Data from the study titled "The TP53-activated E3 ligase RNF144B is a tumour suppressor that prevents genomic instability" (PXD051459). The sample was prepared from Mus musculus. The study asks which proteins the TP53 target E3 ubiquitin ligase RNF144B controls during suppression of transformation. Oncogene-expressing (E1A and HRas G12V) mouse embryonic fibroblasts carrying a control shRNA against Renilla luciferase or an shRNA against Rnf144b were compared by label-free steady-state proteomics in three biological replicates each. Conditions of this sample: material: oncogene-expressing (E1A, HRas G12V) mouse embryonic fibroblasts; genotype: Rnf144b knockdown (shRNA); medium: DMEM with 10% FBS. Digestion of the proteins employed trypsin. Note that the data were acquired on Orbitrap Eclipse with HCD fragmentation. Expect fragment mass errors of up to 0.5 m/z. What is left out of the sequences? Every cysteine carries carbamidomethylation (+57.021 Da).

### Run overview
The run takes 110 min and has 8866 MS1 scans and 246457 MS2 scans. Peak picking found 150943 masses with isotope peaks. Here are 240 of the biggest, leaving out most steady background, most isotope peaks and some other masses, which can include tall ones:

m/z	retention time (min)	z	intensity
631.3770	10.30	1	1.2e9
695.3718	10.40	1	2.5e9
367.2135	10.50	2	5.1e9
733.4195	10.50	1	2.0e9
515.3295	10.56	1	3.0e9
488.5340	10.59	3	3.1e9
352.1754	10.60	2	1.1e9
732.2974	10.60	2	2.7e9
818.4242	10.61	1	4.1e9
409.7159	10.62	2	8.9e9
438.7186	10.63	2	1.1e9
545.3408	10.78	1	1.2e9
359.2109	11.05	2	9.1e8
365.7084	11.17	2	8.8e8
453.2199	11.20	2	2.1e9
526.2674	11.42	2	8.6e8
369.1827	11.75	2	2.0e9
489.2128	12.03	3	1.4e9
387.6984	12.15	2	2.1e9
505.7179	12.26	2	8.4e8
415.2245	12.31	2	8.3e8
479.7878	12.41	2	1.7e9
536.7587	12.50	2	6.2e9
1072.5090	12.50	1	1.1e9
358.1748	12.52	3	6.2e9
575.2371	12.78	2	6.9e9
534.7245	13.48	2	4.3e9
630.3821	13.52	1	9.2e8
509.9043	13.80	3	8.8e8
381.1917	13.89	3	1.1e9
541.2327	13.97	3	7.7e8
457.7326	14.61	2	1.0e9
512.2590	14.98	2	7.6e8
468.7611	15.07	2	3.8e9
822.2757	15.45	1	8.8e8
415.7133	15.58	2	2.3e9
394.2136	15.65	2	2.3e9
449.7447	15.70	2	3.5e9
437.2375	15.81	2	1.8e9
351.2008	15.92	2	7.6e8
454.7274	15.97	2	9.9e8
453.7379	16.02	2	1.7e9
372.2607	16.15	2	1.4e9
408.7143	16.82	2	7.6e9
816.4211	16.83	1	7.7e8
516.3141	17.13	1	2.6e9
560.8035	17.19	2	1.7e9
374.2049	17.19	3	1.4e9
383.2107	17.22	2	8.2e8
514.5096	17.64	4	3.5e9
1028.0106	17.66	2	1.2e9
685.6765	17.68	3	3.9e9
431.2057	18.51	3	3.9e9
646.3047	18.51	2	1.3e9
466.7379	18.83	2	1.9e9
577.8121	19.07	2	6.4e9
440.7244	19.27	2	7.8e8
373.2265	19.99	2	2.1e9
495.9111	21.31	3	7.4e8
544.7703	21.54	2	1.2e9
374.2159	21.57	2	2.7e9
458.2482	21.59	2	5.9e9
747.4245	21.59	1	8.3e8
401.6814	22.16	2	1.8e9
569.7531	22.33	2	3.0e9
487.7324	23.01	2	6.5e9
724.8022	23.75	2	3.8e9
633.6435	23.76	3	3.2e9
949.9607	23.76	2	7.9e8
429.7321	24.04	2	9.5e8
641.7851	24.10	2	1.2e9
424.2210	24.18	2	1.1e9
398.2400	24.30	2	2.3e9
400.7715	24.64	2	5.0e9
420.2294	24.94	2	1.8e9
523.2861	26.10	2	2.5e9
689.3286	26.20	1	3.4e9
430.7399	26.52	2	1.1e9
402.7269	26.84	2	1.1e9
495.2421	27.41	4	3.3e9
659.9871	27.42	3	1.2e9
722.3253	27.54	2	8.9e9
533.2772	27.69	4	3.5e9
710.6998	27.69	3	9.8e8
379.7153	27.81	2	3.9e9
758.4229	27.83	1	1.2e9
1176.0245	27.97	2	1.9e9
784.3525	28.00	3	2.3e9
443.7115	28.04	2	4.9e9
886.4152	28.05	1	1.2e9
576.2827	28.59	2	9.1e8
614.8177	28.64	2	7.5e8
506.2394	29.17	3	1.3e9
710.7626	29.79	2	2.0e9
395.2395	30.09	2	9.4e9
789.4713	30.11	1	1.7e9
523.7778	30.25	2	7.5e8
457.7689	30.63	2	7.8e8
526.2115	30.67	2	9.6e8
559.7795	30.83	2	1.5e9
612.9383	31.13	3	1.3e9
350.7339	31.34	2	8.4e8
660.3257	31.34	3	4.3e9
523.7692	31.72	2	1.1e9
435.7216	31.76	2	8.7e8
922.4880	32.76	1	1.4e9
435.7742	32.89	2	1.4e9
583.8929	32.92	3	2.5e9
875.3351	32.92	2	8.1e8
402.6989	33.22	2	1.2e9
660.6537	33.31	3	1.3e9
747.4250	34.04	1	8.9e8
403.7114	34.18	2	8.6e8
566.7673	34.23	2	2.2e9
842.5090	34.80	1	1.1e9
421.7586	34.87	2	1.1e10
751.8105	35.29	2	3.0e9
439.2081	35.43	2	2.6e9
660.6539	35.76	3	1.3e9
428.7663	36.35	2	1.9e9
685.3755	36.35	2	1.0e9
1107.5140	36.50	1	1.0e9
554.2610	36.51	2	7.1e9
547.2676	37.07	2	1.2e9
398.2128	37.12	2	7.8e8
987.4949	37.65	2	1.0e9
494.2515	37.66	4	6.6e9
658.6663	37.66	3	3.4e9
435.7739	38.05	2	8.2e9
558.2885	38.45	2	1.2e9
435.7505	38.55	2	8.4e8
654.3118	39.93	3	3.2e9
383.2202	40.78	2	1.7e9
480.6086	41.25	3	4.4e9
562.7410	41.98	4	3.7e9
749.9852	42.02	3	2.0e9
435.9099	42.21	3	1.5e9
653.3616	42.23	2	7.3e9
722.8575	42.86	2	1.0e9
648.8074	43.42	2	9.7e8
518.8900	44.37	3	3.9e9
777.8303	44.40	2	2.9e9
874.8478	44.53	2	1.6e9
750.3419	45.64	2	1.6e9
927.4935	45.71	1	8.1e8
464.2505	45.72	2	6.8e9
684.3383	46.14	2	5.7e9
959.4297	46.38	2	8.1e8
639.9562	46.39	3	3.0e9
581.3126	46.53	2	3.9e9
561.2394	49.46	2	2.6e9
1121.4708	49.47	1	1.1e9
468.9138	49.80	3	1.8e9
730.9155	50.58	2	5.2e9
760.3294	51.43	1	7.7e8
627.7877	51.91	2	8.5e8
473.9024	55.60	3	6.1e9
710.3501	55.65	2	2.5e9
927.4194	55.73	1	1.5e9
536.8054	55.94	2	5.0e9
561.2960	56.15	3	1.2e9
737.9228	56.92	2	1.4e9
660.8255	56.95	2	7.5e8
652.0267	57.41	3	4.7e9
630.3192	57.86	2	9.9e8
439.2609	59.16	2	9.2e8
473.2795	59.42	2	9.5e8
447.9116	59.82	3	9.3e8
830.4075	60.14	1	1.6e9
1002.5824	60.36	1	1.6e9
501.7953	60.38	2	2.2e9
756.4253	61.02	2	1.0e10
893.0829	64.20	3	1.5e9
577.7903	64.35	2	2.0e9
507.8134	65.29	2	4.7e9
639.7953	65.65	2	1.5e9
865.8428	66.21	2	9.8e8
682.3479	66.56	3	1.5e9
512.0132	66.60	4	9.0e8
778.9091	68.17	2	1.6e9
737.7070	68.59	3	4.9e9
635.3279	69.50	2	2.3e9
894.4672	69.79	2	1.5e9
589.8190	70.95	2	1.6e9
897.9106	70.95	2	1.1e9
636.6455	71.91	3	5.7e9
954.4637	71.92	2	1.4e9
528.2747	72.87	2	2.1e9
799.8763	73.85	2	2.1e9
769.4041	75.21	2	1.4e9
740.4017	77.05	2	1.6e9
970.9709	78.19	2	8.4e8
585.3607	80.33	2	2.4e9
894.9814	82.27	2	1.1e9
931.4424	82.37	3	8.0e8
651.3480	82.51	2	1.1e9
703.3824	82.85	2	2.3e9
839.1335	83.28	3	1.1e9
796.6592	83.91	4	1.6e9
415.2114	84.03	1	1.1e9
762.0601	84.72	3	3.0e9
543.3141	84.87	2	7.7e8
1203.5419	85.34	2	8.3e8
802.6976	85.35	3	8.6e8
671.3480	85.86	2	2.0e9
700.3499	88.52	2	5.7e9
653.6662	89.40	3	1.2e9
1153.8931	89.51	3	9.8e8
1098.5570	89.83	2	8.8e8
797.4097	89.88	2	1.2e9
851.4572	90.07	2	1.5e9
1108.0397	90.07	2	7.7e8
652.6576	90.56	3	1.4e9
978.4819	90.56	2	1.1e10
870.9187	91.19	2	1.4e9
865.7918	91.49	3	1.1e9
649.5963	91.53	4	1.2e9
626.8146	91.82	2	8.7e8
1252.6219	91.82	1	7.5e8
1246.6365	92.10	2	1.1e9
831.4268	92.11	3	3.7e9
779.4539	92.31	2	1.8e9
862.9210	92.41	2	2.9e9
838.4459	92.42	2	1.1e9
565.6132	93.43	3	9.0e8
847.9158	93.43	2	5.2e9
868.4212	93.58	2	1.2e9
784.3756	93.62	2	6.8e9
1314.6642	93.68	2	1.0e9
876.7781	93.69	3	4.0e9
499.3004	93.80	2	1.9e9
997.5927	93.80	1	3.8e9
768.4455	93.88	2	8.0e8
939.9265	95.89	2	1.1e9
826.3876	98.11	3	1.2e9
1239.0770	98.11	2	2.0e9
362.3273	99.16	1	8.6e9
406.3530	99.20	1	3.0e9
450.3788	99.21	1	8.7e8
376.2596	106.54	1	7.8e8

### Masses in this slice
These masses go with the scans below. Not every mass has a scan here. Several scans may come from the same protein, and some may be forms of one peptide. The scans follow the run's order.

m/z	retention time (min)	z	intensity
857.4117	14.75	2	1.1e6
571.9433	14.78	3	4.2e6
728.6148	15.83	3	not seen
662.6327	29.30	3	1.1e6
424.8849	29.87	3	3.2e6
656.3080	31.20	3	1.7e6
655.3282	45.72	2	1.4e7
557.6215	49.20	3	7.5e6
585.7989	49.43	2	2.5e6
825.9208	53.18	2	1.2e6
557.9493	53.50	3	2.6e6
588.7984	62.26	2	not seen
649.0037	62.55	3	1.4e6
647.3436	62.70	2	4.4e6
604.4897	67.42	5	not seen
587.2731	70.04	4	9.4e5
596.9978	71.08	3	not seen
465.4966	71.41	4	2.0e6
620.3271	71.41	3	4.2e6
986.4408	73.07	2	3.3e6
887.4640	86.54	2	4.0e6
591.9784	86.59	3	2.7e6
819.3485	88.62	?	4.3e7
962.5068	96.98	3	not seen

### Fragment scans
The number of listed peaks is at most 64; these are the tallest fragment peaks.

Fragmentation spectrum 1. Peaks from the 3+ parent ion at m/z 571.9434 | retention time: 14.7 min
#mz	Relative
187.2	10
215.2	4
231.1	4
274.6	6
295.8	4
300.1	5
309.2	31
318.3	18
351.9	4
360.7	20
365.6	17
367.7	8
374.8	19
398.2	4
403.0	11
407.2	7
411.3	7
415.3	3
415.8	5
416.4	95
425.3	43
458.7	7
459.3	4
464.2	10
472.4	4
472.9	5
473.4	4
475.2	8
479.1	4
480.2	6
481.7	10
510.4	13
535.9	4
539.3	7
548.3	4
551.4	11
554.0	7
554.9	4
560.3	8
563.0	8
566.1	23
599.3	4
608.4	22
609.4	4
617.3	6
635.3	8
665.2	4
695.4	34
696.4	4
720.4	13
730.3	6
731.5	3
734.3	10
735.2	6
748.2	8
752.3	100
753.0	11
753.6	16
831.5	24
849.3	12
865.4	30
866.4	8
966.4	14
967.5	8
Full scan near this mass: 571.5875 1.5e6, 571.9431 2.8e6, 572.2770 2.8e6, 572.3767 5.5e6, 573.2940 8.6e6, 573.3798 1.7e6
Match: HADHSSLTLGSGSSTTR (0.99)
From: E3 ubiquitin-protein ligase HUWE1 (Huwe1, Q7TMY8)
Peaks accounted for:
464.2 y4
551.4 y5 +S
608.4 y6 +G
695.4 y7 +S
752.3 y8 +G
865.4 y9 +L
966.4 y10 +T
753.6 y15^2+
231.1 b4^2+
548.3 b5 +S
274.6 b5^2+
635.3 b6 +S
318.3 b6^2+
748.2 b7 +L
374.8 b7^2+
849.3 b8 +T
425.3 b8^2+
481.7 b9^2+ +L
510.4 b10^2+ +G
554.0 b11^2+ +S
734.3 y8-H2O
730.3 b7-H2O
416.4 b8-H2O^2+
566.1 precursor-H2O^3+
609.4 y6 M+1
696.4 y7 M+1
735.2 y8-H2O M+1
866.4 y9 M+1
967.5 y10 M+1

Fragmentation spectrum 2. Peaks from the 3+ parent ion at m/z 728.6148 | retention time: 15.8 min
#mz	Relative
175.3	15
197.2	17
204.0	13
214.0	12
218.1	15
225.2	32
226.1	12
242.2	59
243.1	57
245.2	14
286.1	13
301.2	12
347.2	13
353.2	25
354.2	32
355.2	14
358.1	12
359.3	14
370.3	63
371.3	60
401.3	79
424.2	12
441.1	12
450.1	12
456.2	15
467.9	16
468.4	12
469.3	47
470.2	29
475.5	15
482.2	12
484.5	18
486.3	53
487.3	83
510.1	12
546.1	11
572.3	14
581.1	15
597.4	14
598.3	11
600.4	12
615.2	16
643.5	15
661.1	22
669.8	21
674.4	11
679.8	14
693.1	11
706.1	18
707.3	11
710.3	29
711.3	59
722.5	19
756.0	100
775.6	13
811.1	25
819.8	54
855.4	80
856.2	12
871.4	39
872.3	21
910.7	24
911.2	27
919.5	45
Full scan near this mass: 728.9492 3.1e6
Match: (+42.01)-SGCQAQGDCCSRPCGAQDK (0.90)
From: Methylthioribulose-1-phosphate dehydratase (Apip, Q9WVQ5)
Peaks accounted for:
510.1 y9^2+
669.8 y11^2+ +CC
756.0 y13^2+ +GD
819.8 y14^2+ +Q
855.4 y15^2+ +A
919.5 y16^2+ +Q
347.2 b3 +(+42.01)-SGC
546.1 b5 +QA
674.4 b6 +Q

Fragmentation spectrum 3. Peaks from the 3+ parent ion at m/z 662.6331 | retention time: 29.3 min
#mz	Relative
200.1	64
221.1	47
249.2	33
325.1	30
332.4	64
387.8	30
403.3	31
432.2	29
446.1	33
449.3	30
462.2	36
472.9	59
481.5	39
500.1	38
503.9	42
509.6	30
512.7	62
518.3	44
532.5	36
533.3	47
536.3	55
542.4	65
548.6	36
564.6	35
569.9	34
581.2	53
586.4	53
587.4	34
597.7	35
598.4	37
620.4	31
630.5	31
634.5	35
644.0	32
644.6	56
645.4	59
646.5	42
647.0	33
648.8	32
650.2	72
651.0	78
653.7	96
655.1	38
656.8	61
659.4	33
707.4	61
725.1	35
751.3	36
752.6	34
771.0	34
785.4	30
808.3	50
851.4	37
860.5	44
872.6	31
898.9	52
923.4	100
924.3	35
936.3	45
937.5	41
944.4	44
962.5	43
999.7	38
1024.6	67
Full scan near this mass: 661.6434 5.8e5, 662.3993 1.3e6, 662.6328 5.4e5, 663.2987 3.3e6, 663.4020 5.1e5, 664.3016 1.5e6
Match: FTFSHSPSATN(+0.98)GTNSTNSK (0.98)
From: Serine/threonine-protein phosphatase 4 regulatory subunit 3B (Ppp4r3b, Q922R5)
Peaks accounted for:
449.3 y4
536.3 y5 +S
650.2 y6 +N
751.3 y7 +T
808.3 y8 +G
923.4 y9 +N(+0.98)
462.2 y9^2+
1024.6 y10 +T
512.7 y10^2+
548.6 y11^2+ +A
752.6 y15^2+
249.2 b2 +FT
620.4 b5 +FSH
707.4 b6 +S
962.5 b9 +PSA
532.5 b10^2+ +T
432.2 y4-NH3
221.1 a2
656.8 precursor-H2O^3+
924.3 y9 M+1

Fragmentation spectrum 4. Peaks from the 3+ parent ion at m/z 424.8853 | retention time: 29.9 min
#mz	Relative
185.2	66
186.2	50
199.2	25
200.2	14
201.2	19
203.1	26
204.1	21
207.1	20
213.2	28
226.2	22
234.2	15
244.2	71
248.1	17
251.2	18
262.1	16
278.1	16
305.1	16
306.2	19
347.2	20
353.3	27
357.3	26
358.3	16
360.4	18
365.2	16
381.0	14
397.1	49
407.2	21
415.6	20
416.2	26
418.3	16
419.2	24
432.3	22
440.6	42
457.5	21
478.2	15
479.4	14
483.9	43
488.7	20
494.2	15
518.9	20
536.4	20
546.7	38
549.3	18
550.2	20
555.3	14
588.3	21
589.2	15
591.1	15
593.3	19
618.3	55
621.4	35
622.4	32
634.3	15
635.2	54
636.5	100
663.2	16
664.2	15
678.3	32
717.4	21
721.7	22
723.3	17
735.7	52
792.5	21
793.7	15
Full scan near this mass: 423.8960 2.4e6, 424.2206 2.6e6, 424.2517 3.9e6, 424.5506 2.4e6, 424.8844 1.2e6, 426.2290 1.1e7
Match: TGFSSRSLSSSR isolated at M+1 (0.55); else other (0.45)
From: Keratin 78 (Krt78, E9Q0F0) (or a close relative), a common contaminant, if the peptide is right
Peaks accounted for:
262.1 y2 +SR
792.5 y7
397.1 y7^2+
440.6 y8^2+ +S
483.9 y9^2+ +S
306.2 b3 +TGF
723.3 b7
549.3 y5 or b11^2+
636.5 y6 or b6

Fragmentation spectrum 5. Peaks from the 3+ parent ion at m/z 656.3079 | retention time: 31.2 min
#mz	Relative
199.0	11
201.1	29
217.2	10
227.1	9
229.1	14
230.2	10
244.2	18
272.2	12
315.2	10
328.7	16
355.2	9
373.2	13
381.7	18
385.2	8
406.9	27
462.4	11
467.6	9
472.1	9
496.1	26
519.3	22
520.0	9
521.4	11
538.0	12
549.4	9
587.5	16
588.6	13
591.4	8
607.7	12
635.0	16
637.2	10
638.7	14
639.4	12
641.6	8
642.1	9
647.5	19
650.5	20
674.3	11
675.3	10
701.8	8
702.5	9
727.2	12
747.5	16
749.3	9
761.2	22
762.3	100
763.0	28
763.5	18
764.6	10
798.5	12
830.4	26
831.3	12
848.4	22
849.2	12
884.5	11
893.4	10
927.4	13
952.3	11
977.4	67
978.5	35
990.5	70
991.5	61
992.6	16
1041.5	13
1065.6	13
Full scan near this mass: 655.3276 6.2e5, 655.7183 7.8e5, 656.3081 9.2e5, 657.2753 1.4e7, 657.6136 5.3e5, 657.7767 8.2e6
Match: RVTETSSSEPMPEYEPK (0.99)
From: Probable JmjC domain-containing histone demethylation protein 2C (Jmjd1c, Q69ZK6)
Peaks accounted for:
244.2 y2 +PK
373.2 y3 +E
762.3 y6 +PEY
893.4 y7 +M
990.5 y8 +P
647.5 y11^2+ +SSE
674.3 b6
848.4 b8 +SS
977.4 b9 +E
538.0 b10^2+ +P
227.1 y2-NH3
355.2 y3-H2O
519.3 y4-NH3
830.4 b8-H2O
650.5 precursor-H2O^3+
831.3 b8-H2O M+1
849.2 b8 M+1
978.5 b9 M+1

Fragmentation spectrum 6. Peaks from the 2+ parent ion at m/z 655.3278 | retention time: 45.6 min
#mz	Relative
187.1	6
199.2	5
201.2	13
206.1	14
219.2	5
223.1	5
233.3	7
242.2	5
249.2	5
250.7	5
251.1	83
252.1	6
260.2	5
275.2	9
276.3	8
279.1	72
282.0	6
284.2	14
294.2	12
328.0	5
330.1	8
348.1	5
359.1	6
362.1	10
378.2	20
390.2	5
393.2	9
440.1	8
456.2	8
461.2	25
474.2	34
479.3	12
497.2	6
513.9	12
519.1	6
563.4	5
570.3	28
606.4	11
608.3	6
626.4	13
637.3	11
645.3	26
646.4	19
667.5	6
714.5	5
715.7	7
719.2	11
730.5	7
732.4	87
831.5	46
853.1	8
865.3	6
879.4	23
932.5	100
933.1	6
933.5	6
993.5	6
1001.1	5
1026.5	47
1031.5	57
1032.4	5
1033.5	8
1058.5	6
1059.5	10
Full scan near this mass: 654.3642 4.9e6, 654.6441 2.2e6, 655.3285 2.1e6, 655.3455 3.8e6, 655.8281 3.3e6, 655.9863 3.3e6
Match: MFVTVSGNPTEK (0.99)
From: LRP chaperone MESD (Mesd, Q9ERE7)
Peaks accounted for:
474.2 y4
645.3 y6 +GN
732.4 y7 +S
831.5 y8 +V
932.5 y9 +T
1031.5 y10 +V
279.1 b2 +MF
378.2 b3 +V
479.3 b4 +T
359.1 y3-H2O
456.2 y4-H2O
570.3 y5-H2O
461.2 b4-H2O
251.1 a2
1032.4 y10 M+1

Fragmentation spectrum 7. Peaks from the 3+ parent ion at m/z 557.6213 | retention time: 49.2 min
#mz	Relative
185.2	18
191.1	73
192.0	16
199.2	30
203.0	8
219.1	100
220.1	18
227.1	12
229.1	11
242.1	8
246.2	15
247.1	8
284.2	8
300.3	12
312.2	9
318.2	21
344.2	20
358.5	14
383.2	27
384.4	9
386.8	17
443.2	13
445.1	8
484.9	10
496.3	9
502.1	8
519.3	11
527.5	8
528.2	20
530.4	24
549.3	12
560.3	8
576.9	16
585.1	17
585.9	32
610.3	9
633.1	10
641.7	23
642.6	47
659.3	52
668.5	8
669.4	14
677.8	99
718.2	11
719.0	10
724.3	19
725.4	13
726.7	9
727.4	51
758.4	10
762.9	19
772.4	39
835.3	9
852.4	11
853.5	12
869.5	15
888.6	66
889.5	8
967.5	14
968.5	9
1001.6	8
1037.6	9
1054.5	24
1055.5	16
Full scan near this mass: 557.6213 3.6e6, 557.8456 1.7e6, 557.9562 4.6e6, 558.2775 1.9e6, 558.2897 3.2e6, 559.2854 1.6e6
Match: FAVALDSDQNNIHVK (0.99)
From: Transcription elongation factor SPT5 (Supt5h, O55201)
Peaks accounted for:
246.2 y2 +VK
383.2 y3 +H
496.3 y4 +I
610.3 y5 +N
724.3 y6 +N
852.4 y7 +Q
967.5 y8 +D
1054.5 y9 +S
641.7 y11^2+ +LD
677.8 y12^2+ +A
219.1 b2 +FA
318.2 b3 +V
502.1 b5 +AL
229.1 y2-NH3
191.1 a2
762.9 b14^2+ or y14^2+
384.4 y3 M+1
968.5 y8 M+1
1055.5 y9 M+1

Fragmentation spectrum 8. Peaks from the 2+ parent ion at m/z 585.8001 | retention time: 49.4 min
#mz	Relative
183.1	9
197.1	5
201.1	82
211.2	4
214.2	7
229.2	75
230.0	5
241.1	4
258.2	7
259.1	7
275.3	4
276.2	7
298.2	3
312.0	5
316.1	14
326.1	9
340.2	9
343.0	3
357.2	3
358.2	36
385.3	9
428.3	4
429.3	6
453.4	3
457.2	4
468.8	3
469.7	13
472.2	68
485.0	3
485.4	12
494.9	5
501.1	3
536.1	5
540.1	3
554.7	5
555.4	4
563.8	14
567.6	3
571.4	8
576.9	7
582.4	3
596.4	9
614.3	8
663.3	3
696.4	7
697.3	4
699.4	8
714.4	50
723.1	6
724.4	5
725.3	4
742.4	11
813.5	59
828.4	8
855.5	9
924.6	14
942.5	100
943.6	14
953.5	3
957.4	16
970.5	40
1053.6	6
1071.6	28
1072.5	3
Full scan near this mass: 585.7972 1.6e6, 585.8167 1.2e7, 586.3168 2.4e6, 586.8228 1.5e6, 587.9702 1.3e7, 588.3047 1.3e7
Match: VNEEQWPLR (0.99)
From: E3 ubiquitin-protein ligase UBR5 (Ubr5, Q80TP3)
Peaks accounted for:
385.3 y3 +PLR
571.4 y4 +W
699.4 y5 +Q
828.4 y6 +E
957.4 y7 +E
1071.6 y8 +N
214.2 b2 +VN
472.2 b4 +EE
197.1 b2-NH3
326.1 b3-NH3
576.9 precursor-H2O^2+
1072.5 y8 M+1

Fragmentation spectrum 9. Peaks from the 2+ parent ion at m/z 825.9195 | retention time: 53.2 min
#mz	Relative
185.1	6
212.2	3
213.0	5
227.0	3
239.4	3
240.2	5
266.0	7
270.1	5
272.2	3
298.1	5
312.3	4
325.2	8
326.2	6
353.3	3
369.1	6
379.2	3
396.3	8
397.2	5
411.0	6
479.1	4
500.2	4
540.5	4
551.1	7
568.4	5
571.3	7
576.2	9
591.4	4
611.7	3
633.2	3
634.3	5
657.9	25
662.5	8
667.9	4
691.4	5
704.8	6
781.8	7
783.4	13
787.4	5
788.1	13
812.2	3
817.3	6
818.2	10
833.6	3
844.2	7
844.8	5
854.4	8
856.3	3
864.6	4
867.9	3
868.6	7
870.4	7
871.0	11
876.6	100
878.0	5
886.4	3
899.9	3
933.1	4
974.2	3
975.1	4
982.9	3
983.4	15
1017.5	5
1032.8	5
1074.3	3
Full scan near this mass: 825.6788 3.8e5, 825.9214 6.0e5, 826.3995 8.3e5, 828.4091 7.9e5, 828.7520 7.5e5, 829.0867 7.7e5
Match: VLESAPAEAPDGLEPR (0.99)
From: Rap guanine nucleotide exchange factor (GEF) 6 (Rapgef6, Q5NCJ1)
Peaks accounted for:
272.2 y2 +PR
571.3 y5 +GLE
783.4 y7 +PD
854.4 y8 +A
983.4 y9 +E
576.2 y11^2+ +PA
213.0 b2 +VL
500.2 b5 +ESA
325.2 b3-NH3
185.1 a2

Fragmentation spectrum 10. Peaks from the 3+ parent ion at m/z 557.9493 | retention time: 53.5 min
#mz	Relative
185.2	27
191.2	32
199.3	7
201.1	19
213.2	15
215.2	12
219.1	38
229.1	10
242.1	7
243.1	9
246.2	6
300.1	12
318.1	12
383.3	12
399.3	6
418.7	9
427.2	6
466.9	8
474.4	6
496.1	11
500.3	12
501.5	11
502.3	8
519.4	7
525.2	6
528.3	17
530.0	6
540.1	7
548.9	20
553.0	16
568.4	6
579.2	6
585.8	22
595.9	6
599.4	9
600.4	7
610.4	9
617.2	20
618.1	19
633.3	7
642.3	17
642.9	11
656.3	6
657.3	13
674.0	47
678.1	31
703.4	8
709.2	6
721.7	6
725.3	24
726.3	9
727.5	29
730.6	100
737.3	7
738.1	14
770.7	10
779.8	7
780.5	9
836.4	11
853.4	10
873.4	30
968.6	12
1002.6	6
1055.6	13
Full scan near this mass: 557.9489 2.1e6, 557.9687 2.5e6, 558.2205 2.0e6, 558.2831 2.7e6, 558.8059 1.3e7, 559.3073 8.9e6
Compared with scan 7, this peptide measures about 0.98 Da heavier. Recurring here: that scan's b2, b3, y2, y3, y4, y5 and y12^2+.
Match: FAVALDSDQN(+0.98)NIHVK (0.80); else FAVALDSDQNN(+0.98)IHVK (0.15)
Positional isomers that this scan does not fully resolve.
From: Transcription elongation factor SPT5 (Supt5h, O55201)
Peaks accounted for, taking the likeliest candidate:
246.2 y2 +VK
383.3 y3 +H
496.1 y4 +I
610.4 y5 +N
725.3 y6 +N(+0.98)
853.4 y7 +Q
427.2 y7^2+
968.6 y8 +D
1055.6 y9 +S
528.3 y9^2+
585.8 y10^2+ +D
642.3 y11^2+ +L
678.1 y12^2+ +A
727.5 y13^2+ +V
219.1 b2 +FA
318.1 b3 +V
617.2 b6 +ALD
229.1 y2-NH3
519.4 y9-H2O^2+
633.3 y11-H2O^2+
201.1 b2-H2O
599.4 b6-H2O
191.2 a2
726.3 y6 M+1

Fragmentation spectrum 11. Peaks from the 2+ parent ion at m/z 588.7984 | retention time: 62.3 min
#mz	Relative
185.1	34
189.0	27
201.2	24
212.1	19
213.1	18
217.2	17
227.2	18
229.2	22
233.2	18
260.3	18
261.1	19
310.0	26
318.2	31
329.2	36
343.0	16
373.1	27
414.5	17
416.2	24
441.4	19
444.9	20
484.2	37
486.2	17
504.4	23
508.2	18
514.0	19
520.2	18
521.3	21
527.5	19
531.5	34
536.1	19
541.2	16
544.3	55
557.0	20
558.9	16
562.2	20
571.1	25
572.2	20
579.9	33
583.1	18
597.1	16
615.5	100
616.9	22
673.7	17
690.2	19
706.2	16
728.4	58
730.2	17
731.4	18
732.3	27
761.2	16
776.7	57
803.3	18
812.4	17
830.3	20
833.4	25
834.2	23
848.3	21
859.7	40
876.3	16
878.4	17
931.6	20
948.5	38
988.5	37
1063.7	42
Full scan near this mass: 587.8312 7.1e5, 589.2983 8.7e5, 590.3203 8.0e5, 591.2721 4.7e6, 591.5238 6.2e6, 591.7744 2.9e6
Match: GMEMLAQLQR (0.99)
From: Cullin-7 (Cul7, Q8VE73)
Peaks accounted for:
416.2 y3 +LQR
544.3 y4 +Q
615.5 y5 +A
728.4 y6 +L
859.7 y7 +M
988.5 y8 +E
189.0 b2 +GM
318.2 b3 +E
562.2 b5 +ML
761.2 b7 +AQ
579.9 precursor-H2O^2+

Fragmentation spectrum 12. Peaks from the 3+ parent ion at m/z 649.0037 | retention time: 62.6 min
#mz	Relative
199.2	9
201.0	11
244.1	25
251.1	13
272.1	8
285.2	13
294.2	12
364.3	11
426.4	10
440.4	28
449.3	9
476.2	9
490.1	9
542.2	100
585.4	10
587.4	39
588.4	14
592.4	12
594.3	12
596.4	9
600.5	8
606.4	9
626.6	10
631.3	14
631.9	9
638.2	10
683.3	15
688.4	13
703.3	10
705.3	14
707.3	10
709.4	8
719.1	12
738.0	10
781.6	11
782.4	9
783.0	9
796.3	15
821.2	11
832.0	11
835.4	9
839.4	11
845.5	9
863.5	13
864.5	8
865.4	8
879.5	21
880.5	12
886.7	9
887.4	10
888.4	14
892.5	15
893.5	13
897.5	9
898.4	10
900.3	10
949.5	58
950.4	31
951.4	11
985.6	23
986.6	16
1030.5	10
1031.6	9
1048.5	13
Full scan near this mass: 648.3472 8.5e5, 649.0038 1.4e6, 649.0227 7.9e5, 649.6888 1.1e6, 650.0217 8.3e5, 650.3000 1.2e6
Match: PRDVTNLTVGGFTPMSPR (0.99)
From: Transcription elongation factor SPT5 (Supt5h, O55201)
Peaks accounted for:
272.1 y2 +PR
587.4 y5 +PMS
688.4 y6 +T
835.4 y7 +F
892.5 y8 +G
949.5 y9 +G
1048.5 y10 +V
631.9 y12^2+ +LT
683.3 b6
897.5 b8 +LT
449.3 b8^2+
879.5 b8-H2O
588.4 y5 M+1
880.5 b8-H2O M+1
950.4 y9 M+1

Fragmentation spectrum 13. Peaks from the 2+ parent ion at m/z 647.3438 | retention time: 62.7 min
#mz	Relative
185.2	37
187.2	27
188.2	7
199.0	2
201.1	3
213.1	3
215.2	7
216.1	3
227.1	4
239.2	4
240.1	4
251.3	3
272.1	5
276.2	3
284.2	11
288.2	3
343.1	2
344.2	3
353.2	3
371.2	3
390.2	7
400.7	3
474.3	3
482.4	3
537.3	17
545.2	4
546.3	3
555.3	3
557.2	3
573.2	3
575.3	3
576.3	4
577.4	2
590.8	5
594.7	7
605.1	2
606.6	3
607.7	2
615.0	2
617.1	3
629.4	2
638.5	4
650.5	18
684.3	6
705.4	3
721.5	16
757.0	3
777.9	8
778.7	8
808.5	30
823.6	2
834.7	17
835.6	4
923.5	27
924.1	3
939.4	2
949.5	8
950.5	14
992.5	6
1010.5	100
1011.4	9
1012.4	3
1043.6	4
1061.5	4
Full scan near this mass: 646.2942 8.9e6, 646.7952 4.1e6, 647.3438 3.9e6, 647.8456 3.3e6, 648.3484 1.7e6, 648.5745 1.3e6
Match: ALVSDSALFNTR (0.99)
From: Cytosolic phospholipase A2 (Pla2g4a, P47713)
Peaks accounted for:
276.2 y2 +TR
390.2 y3 +N
537.3 y4 +F
650.5 y5 +L
721.5 y6 +A
808.5 y7 +S
923.5 y8 +D
1010.5 y9 +S
185.2 b2 +AL
284.2 b3 +V
371.2 b4 +S
992.5 y9-H2O
353.2 b4-H2O
1011.4 y9 M+1

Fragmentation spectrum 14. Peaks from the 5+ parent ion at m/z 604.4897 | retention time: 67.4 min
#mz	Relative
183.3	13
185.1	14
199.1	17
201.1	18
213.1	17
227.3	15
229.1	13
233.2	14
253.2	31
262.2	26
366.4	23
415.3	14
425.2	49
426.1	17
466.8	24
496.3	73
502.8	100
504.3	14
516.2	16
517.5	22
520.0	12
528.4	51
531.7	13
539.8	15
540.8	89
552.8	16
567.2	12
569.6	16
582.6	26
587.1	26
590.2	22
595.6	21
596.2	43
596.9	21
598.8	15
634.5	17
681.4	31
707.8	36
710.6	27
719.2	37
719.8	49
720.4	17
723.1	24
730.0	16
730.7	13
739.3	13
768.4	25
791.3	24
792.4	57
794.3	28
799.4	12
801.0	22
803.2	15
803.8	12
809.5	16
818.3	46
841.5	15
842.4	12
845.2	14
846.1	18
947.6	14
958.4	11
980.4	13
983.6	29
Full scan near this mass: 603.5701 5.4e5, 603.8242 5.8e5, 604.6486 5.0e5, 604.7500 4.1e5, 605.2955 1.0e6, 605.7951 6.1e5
Match: DHLTAATHWASMDPAVVHPELN(+0.98)GAAYSR (0.90)
From: C-terminal-binding protein 1 (Ctbp1, O88712)
Peaks accounted for:
262.2 y2 +SR
425.2 y3 +Y
496.3 y4 +A
567.2 y5 +A
739.3 y7 +N(+0.98)G
791.3 y15^2+
528.4 y15^3+
253.2 b2 +DH
366.4 b3 +L
517.5 b9^2+
552.8 b10^2+ +A
719.8 b13^2+ +SMD
818.3 b23^3+
596.2 b11^2+ or b17-H2O^3+
710.6 b7 or b13-H2O^2+
426.1 y3 M+1

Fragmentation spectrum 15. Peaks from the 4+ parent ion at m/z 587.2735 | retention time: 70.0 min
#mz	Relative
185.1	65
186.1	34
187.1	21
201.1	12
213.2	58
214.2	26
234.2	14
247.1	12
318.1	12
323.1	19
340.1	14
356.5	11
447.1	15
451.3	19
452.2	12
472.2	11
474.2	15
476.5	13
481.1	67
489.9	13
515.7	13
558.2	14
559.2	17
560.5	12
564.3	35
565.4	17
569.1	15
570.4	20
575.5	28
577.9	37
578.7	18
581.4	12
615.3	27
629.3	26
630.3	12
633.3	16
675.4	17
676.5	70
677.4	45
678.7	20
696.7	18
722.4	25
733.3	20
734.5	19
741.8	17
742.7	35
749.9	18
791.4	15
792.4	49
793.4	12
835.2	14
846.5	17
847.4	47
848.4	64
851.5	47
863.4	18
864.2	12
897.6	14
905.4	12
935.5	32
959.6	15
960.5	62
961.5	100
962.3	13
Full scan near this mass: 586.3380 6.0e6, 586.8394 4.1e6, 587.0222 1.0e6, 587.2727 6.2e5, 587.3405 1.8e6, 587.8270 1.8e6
Match: AEHILLWMSDDEIYANCHK isolated at M+1 (0.99)
From: Cullin-7 (Cul7, Q8VE73)
Peaks accounted for:
558.2 y4
629.3 y5 +A
792.4 y6 +Y
905.4 y7 +I
575.5 y9^2+ +DE
676.5 y11^2+ +SD
741.8 y12^2+ +M
835.2 y13^2+ +W
201.1 b2 +AE
451.3 b4 +HI
564.3 b5 +L
863.4 b7 +LW
565.4 b5 M+1
630.3 y5 M+1
793.4 y6 M+1

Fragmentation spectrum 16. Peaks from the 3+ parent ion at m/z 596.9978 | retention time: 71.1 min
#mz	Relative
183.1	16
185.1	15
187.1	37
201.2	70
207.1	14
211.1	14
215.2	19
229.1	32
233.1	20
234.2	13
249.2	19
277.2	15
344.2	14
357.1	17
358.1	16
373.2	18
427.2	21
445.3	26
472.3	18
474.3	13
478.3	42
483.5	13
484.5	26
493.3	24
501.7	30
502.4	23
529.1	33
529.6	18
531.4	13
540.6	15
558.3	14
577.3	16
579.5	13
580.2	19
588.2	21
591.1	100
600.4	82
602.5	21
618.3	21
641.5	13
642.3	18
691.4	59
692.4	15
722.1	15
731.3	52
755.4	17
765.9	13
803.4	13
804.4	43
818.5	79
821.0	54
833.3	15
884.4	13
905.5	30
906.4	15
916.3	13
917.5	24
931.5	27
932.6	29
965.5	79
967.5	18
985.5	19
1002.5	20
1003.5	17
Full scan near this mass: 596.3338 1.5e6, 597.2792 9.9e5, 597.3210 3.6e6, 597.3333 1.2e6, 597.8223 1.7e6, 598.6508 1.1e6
Match: FRPLQLETINVTMAR (0.99)
From: ATP-dependent DNA helicase Q1 (Recql, Q9Z129)
Peaks accounted for:
478.3 y4
577.3 y5 +V
691.4 y6 +N
804.4 y7 +I
905.5 y8 +T
201.2 b3^2+ +FRP
642.3 b5 +LQ
755.4 b6 +L
884.4 b7 +E
985.5 b8 +T
493.3 b8^2+
484.5 b8-H2O^2+
373.2 a3
591.1 precursor-H2O^3+
692.4 y6 M+1
906.4 y8 M+1

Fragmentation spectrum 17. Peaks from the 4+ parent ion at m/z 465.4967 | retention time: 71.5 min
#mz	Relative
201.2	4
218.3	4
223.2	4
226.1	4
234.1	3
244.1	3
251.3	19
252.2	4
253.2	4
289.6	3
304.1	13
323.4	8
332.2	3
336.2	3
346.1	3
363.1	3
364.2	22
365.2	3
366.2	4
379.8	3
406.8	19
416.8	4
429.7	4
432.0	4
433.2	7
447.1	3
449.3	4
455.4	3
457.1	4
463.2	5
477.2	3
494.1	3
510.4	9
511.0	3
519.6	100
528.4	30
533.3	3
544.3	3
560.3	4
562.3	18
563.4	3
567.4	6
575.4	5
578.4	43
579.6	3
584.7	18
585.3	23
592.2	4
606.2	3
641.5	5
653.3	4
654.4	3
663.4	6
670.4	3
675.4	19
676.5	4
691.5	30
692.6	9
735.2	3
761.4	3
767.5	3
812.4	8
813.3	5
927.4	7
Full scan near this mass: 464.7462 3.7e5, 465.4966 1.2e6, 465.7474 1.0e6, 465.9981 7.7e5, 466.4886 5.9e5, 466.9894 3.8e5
Match: LHIVDLLQDHLEEER (0.99)
From: Cullin-7 (Cul7, Q8VE73)
Peaks accounted for:
304.1 y2 +ER
433.2 y3 +E
562.3 y4 +E
675.4 y5 +L
812.4 y6 +H
406.8 y6^2+
927.4 y7 +D
528.4 y8^2+ +Q
584.7 y9^2+ +L
251.3 b2 +LH
364.2 b3 +I
463.2 b4 +V
578.4 b5 +D
691.5 b6 +L
519.6 b13^3+
560.3 b5-H2O
336.2 a3
365.2 b3 M+1
563.4 y4 M+1
676.5 y5 M+1
692.6 b6 M+1
813.3 y6 M+1

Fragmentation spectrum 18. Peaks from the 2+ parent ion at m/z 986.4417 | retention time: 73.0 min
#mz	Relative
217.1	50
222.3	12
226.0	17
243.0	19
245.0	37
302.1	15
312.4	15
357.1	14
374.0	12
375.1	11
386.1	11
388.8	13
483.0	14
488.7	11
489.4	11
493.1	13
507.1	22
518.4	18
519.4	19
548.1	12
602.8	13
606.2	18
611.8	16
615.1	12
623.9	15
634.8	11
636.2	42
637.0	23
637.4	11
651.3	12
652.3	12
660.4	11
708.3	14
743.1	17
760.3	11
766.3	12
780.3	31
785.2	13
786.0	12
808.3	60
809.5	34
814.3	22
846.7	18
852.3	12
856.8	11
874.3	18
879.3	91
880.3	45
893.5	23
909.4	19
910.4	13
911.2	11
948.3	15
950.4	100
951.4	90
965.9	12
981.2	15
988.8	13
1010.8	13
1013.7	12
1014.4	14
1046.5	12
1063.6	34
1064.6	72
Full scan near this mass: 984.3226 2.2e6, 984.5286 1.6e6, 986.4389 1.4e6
Match: MLENYEEIAAGDEGQFR (0.99)
From: Cullin-7 (Cul7, Q8VE73)
Peaks accounted for:
636.2 y5
808.3 y7 +GD
879.3 y8 +A
950.4 y9 +A
1063.6 y10 +I
245.0 b2 +ML
374.0 b3 +E
651.3 b5 +NY
780.3 b6 +E
909.4 b7 +E
1046.5 y10-NH3
217.1 a2
809.5 y7 M+1
880.3 y8 M+1
910.4 b7 M+1

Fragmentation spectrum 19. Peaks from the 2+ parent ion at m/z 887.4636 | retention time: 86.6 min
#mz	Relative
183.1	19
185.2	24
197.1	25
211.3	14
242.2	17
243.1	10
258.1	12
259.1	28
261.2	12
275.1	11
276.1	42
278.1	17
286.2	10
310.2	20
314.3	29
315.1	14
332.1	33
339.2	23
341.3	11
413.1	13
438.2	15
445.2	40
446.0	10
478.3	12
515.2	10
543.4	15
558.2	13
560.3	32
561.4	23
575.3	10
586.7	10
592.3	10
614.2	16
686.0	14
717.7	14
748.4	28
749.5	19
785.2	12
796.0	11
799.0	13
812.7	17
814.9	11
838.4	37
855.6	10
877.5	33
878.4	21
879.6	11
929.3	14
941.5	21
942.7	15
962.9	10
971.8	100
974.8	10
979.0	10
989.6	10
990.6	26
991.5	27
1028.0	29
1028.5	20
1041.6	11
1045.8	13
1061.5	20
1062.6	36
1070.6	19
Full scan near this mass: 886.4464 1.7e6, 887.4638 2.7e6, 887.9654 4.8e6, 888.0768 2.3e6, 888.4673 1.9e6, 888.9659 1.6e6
Match: VPLQGFAALEGMN(+0.98)GIQK (0.95)
From: E3 ubiquitin-protein ligase HUWE1 (Huwe1, Q7TMY8)
Peaks accounted for:
275.1 y2 +QK
445.2 y4 +GI
560.3 y5 +N(+0.98)
748.4 y7 +GM
877.5 y8 +E
990.6 y9 +L
1061.5 y10 +A
838.4 y16^2+
197.1 b2 +VP
310.2 b3 +L
438.2 b4 +Q
258.1 y2-NH3
478.3 b5-NH3
446.0 y4 M+1

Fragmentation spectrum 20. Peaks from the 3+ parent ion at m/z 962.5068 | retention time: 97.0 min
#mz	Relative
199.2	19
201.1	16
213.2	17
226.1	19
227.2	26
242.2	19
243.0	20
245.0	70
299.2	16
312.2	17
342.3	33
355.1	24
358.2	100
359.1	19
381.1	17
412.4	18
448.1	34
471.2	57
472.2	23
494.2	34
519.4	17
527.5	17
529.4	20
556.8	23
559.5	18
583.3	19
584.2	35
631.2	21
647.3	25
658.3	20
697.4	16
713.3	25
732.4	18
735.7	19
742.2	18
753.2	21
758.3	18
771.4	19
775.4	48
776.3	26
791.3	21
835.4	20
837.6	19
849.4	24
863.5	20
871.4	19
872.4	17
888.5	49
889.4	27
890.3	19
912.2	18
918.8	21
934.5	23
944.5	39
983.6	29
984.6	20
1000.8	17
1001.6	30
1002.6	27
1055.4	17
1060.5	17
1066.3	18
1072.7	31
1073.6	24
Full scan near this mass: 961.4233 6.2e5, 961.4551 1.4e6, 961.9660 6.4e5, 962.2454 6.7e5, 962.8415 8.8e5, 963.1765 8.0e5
Match: DELILEGN(+0.98)DIELVSNSAALIQQATTVK (0.60); else DELILEGNDIELVSN(+0.98)SAALIQQATTVK (0.25); else DELILEGNDIELVSNSAALIQQATTVK isolated at M+1 (0.10)
From: Large ribosomal subunit protein uL6 (Rpl9, P51410)
Peaks accounted for, taking the likeliest candidate:
448.1 y4
519.4 y5 +A
647.3 y6 +Q
775.4 y7 +Q
888.5 y8 +I
1001.6 y9 +L
1072.7 y10 +A
245.0 b2 +DE
358.2 b3 +L
471.2 b4 +I
584.2 b5 +L
713.3 b6 +E
771.4 b14^2+
871.4 y8-NH3
983.6 y9-H2O
359.1 b3 M+1
472.2 b4 M+1
776.3 y7 M+1
889.4 y8 M+1
984.6 y9-H2O M+1
1073.6 y10 M+1

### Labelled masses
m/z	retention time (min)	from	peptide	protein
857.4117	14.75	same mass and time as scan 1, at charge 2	HADHSSLTLGSGSSTTR	Huwe1
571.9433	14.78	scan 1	HADHSSLTLGSGSSTTR	Huwe1
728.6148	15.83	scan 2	(+42.01)-SGCQAQGDCCSRPCGAQDK	Apip
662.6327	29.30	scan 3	FTFSHSPSATN(+0.98)GTNSTNSK	Ppp4r3b
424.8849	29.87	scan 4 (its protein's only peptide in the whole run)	TGFSSRSLSSSR isolated at M+1 (uncertain)	Krt78 (or a close relative), a contaminant, if the peptide is right (rests on one peptide)
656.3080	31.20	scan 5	RVTETSSSEPMPEYEPK	Jmjd1c
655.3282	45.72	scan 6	MFVTVSGNPTEK	Mesd
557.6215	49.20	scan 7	FAVALDSDQNNIHVK	Supt5h
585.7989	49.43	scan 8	VNEEQWPLR	Ubr5
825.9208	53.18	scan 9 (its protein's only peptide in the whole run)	VLESAPAEAPDGLEPR	Rapgef6 (rests on one peptide)
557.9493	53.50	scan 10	FAVALDSDQN(+0.98)NIHVK (site uncertain)	Supt5h
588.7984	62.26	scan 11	GMEMLAQLQR	Cul7
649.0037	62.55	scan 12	PRDVTNLTVGGFTPMSPR	Supt5h
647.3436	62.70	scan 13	ALVSDSALFNTR	Pla2g4a
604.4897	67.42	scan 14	DHLTAATHWASMDPAVVHPELN(+0.98)GAAYSR	Ctbp1
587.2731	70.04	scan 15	AEHILLWMSDDEIYANCHK isolated at M+1	Cul7
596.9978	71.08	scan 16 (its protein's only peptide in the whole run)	FRPLQLETINVTMAR	Recql (rests on one peptide)
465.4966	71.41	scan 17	LHIVDLLQDHLEEER	Cul7
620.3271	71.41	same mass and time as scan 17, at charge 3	LHIVDLLQDHLEEER	Cul7
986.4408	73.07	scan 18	MLENYEEIAAGDEGQFR	Cul7
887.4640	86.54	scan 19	VPLQGFAALEGMN(+0.98)GIQK	Huwe1
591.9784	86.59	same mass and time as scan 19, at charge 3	VPLQGFAALEGMN(+0.98)GIQK	Huwe1
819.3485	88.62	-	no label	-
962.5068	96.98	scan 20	DELILEGN(+0.98)DIELVSNSAALIQQATTVK (modification uncertain)	Rpl9

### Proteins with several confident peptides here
- Scans 1 and 19: 2 peptides of E3 ubiquitin-protein ligase HUWE1 (Huwe1, Q7TMY8). These scans cover residues 2522-2538 and 4309-4325 of its 4377 residues.
- Scans 7, 10 and 12: 2 peptides of Transcription elongation factor SPT5 (Supt5h, O55201). These scans cover residues 581-595 and 649-666 of its 1082 residues.
- Scans 11, 15, 17 and 18: 4 peptides of Cullin-7 (Cul7, Q8VE73). These scans cover residues 61-79, 374-390, 499-513 and 1217-1226 of its 1689 residues.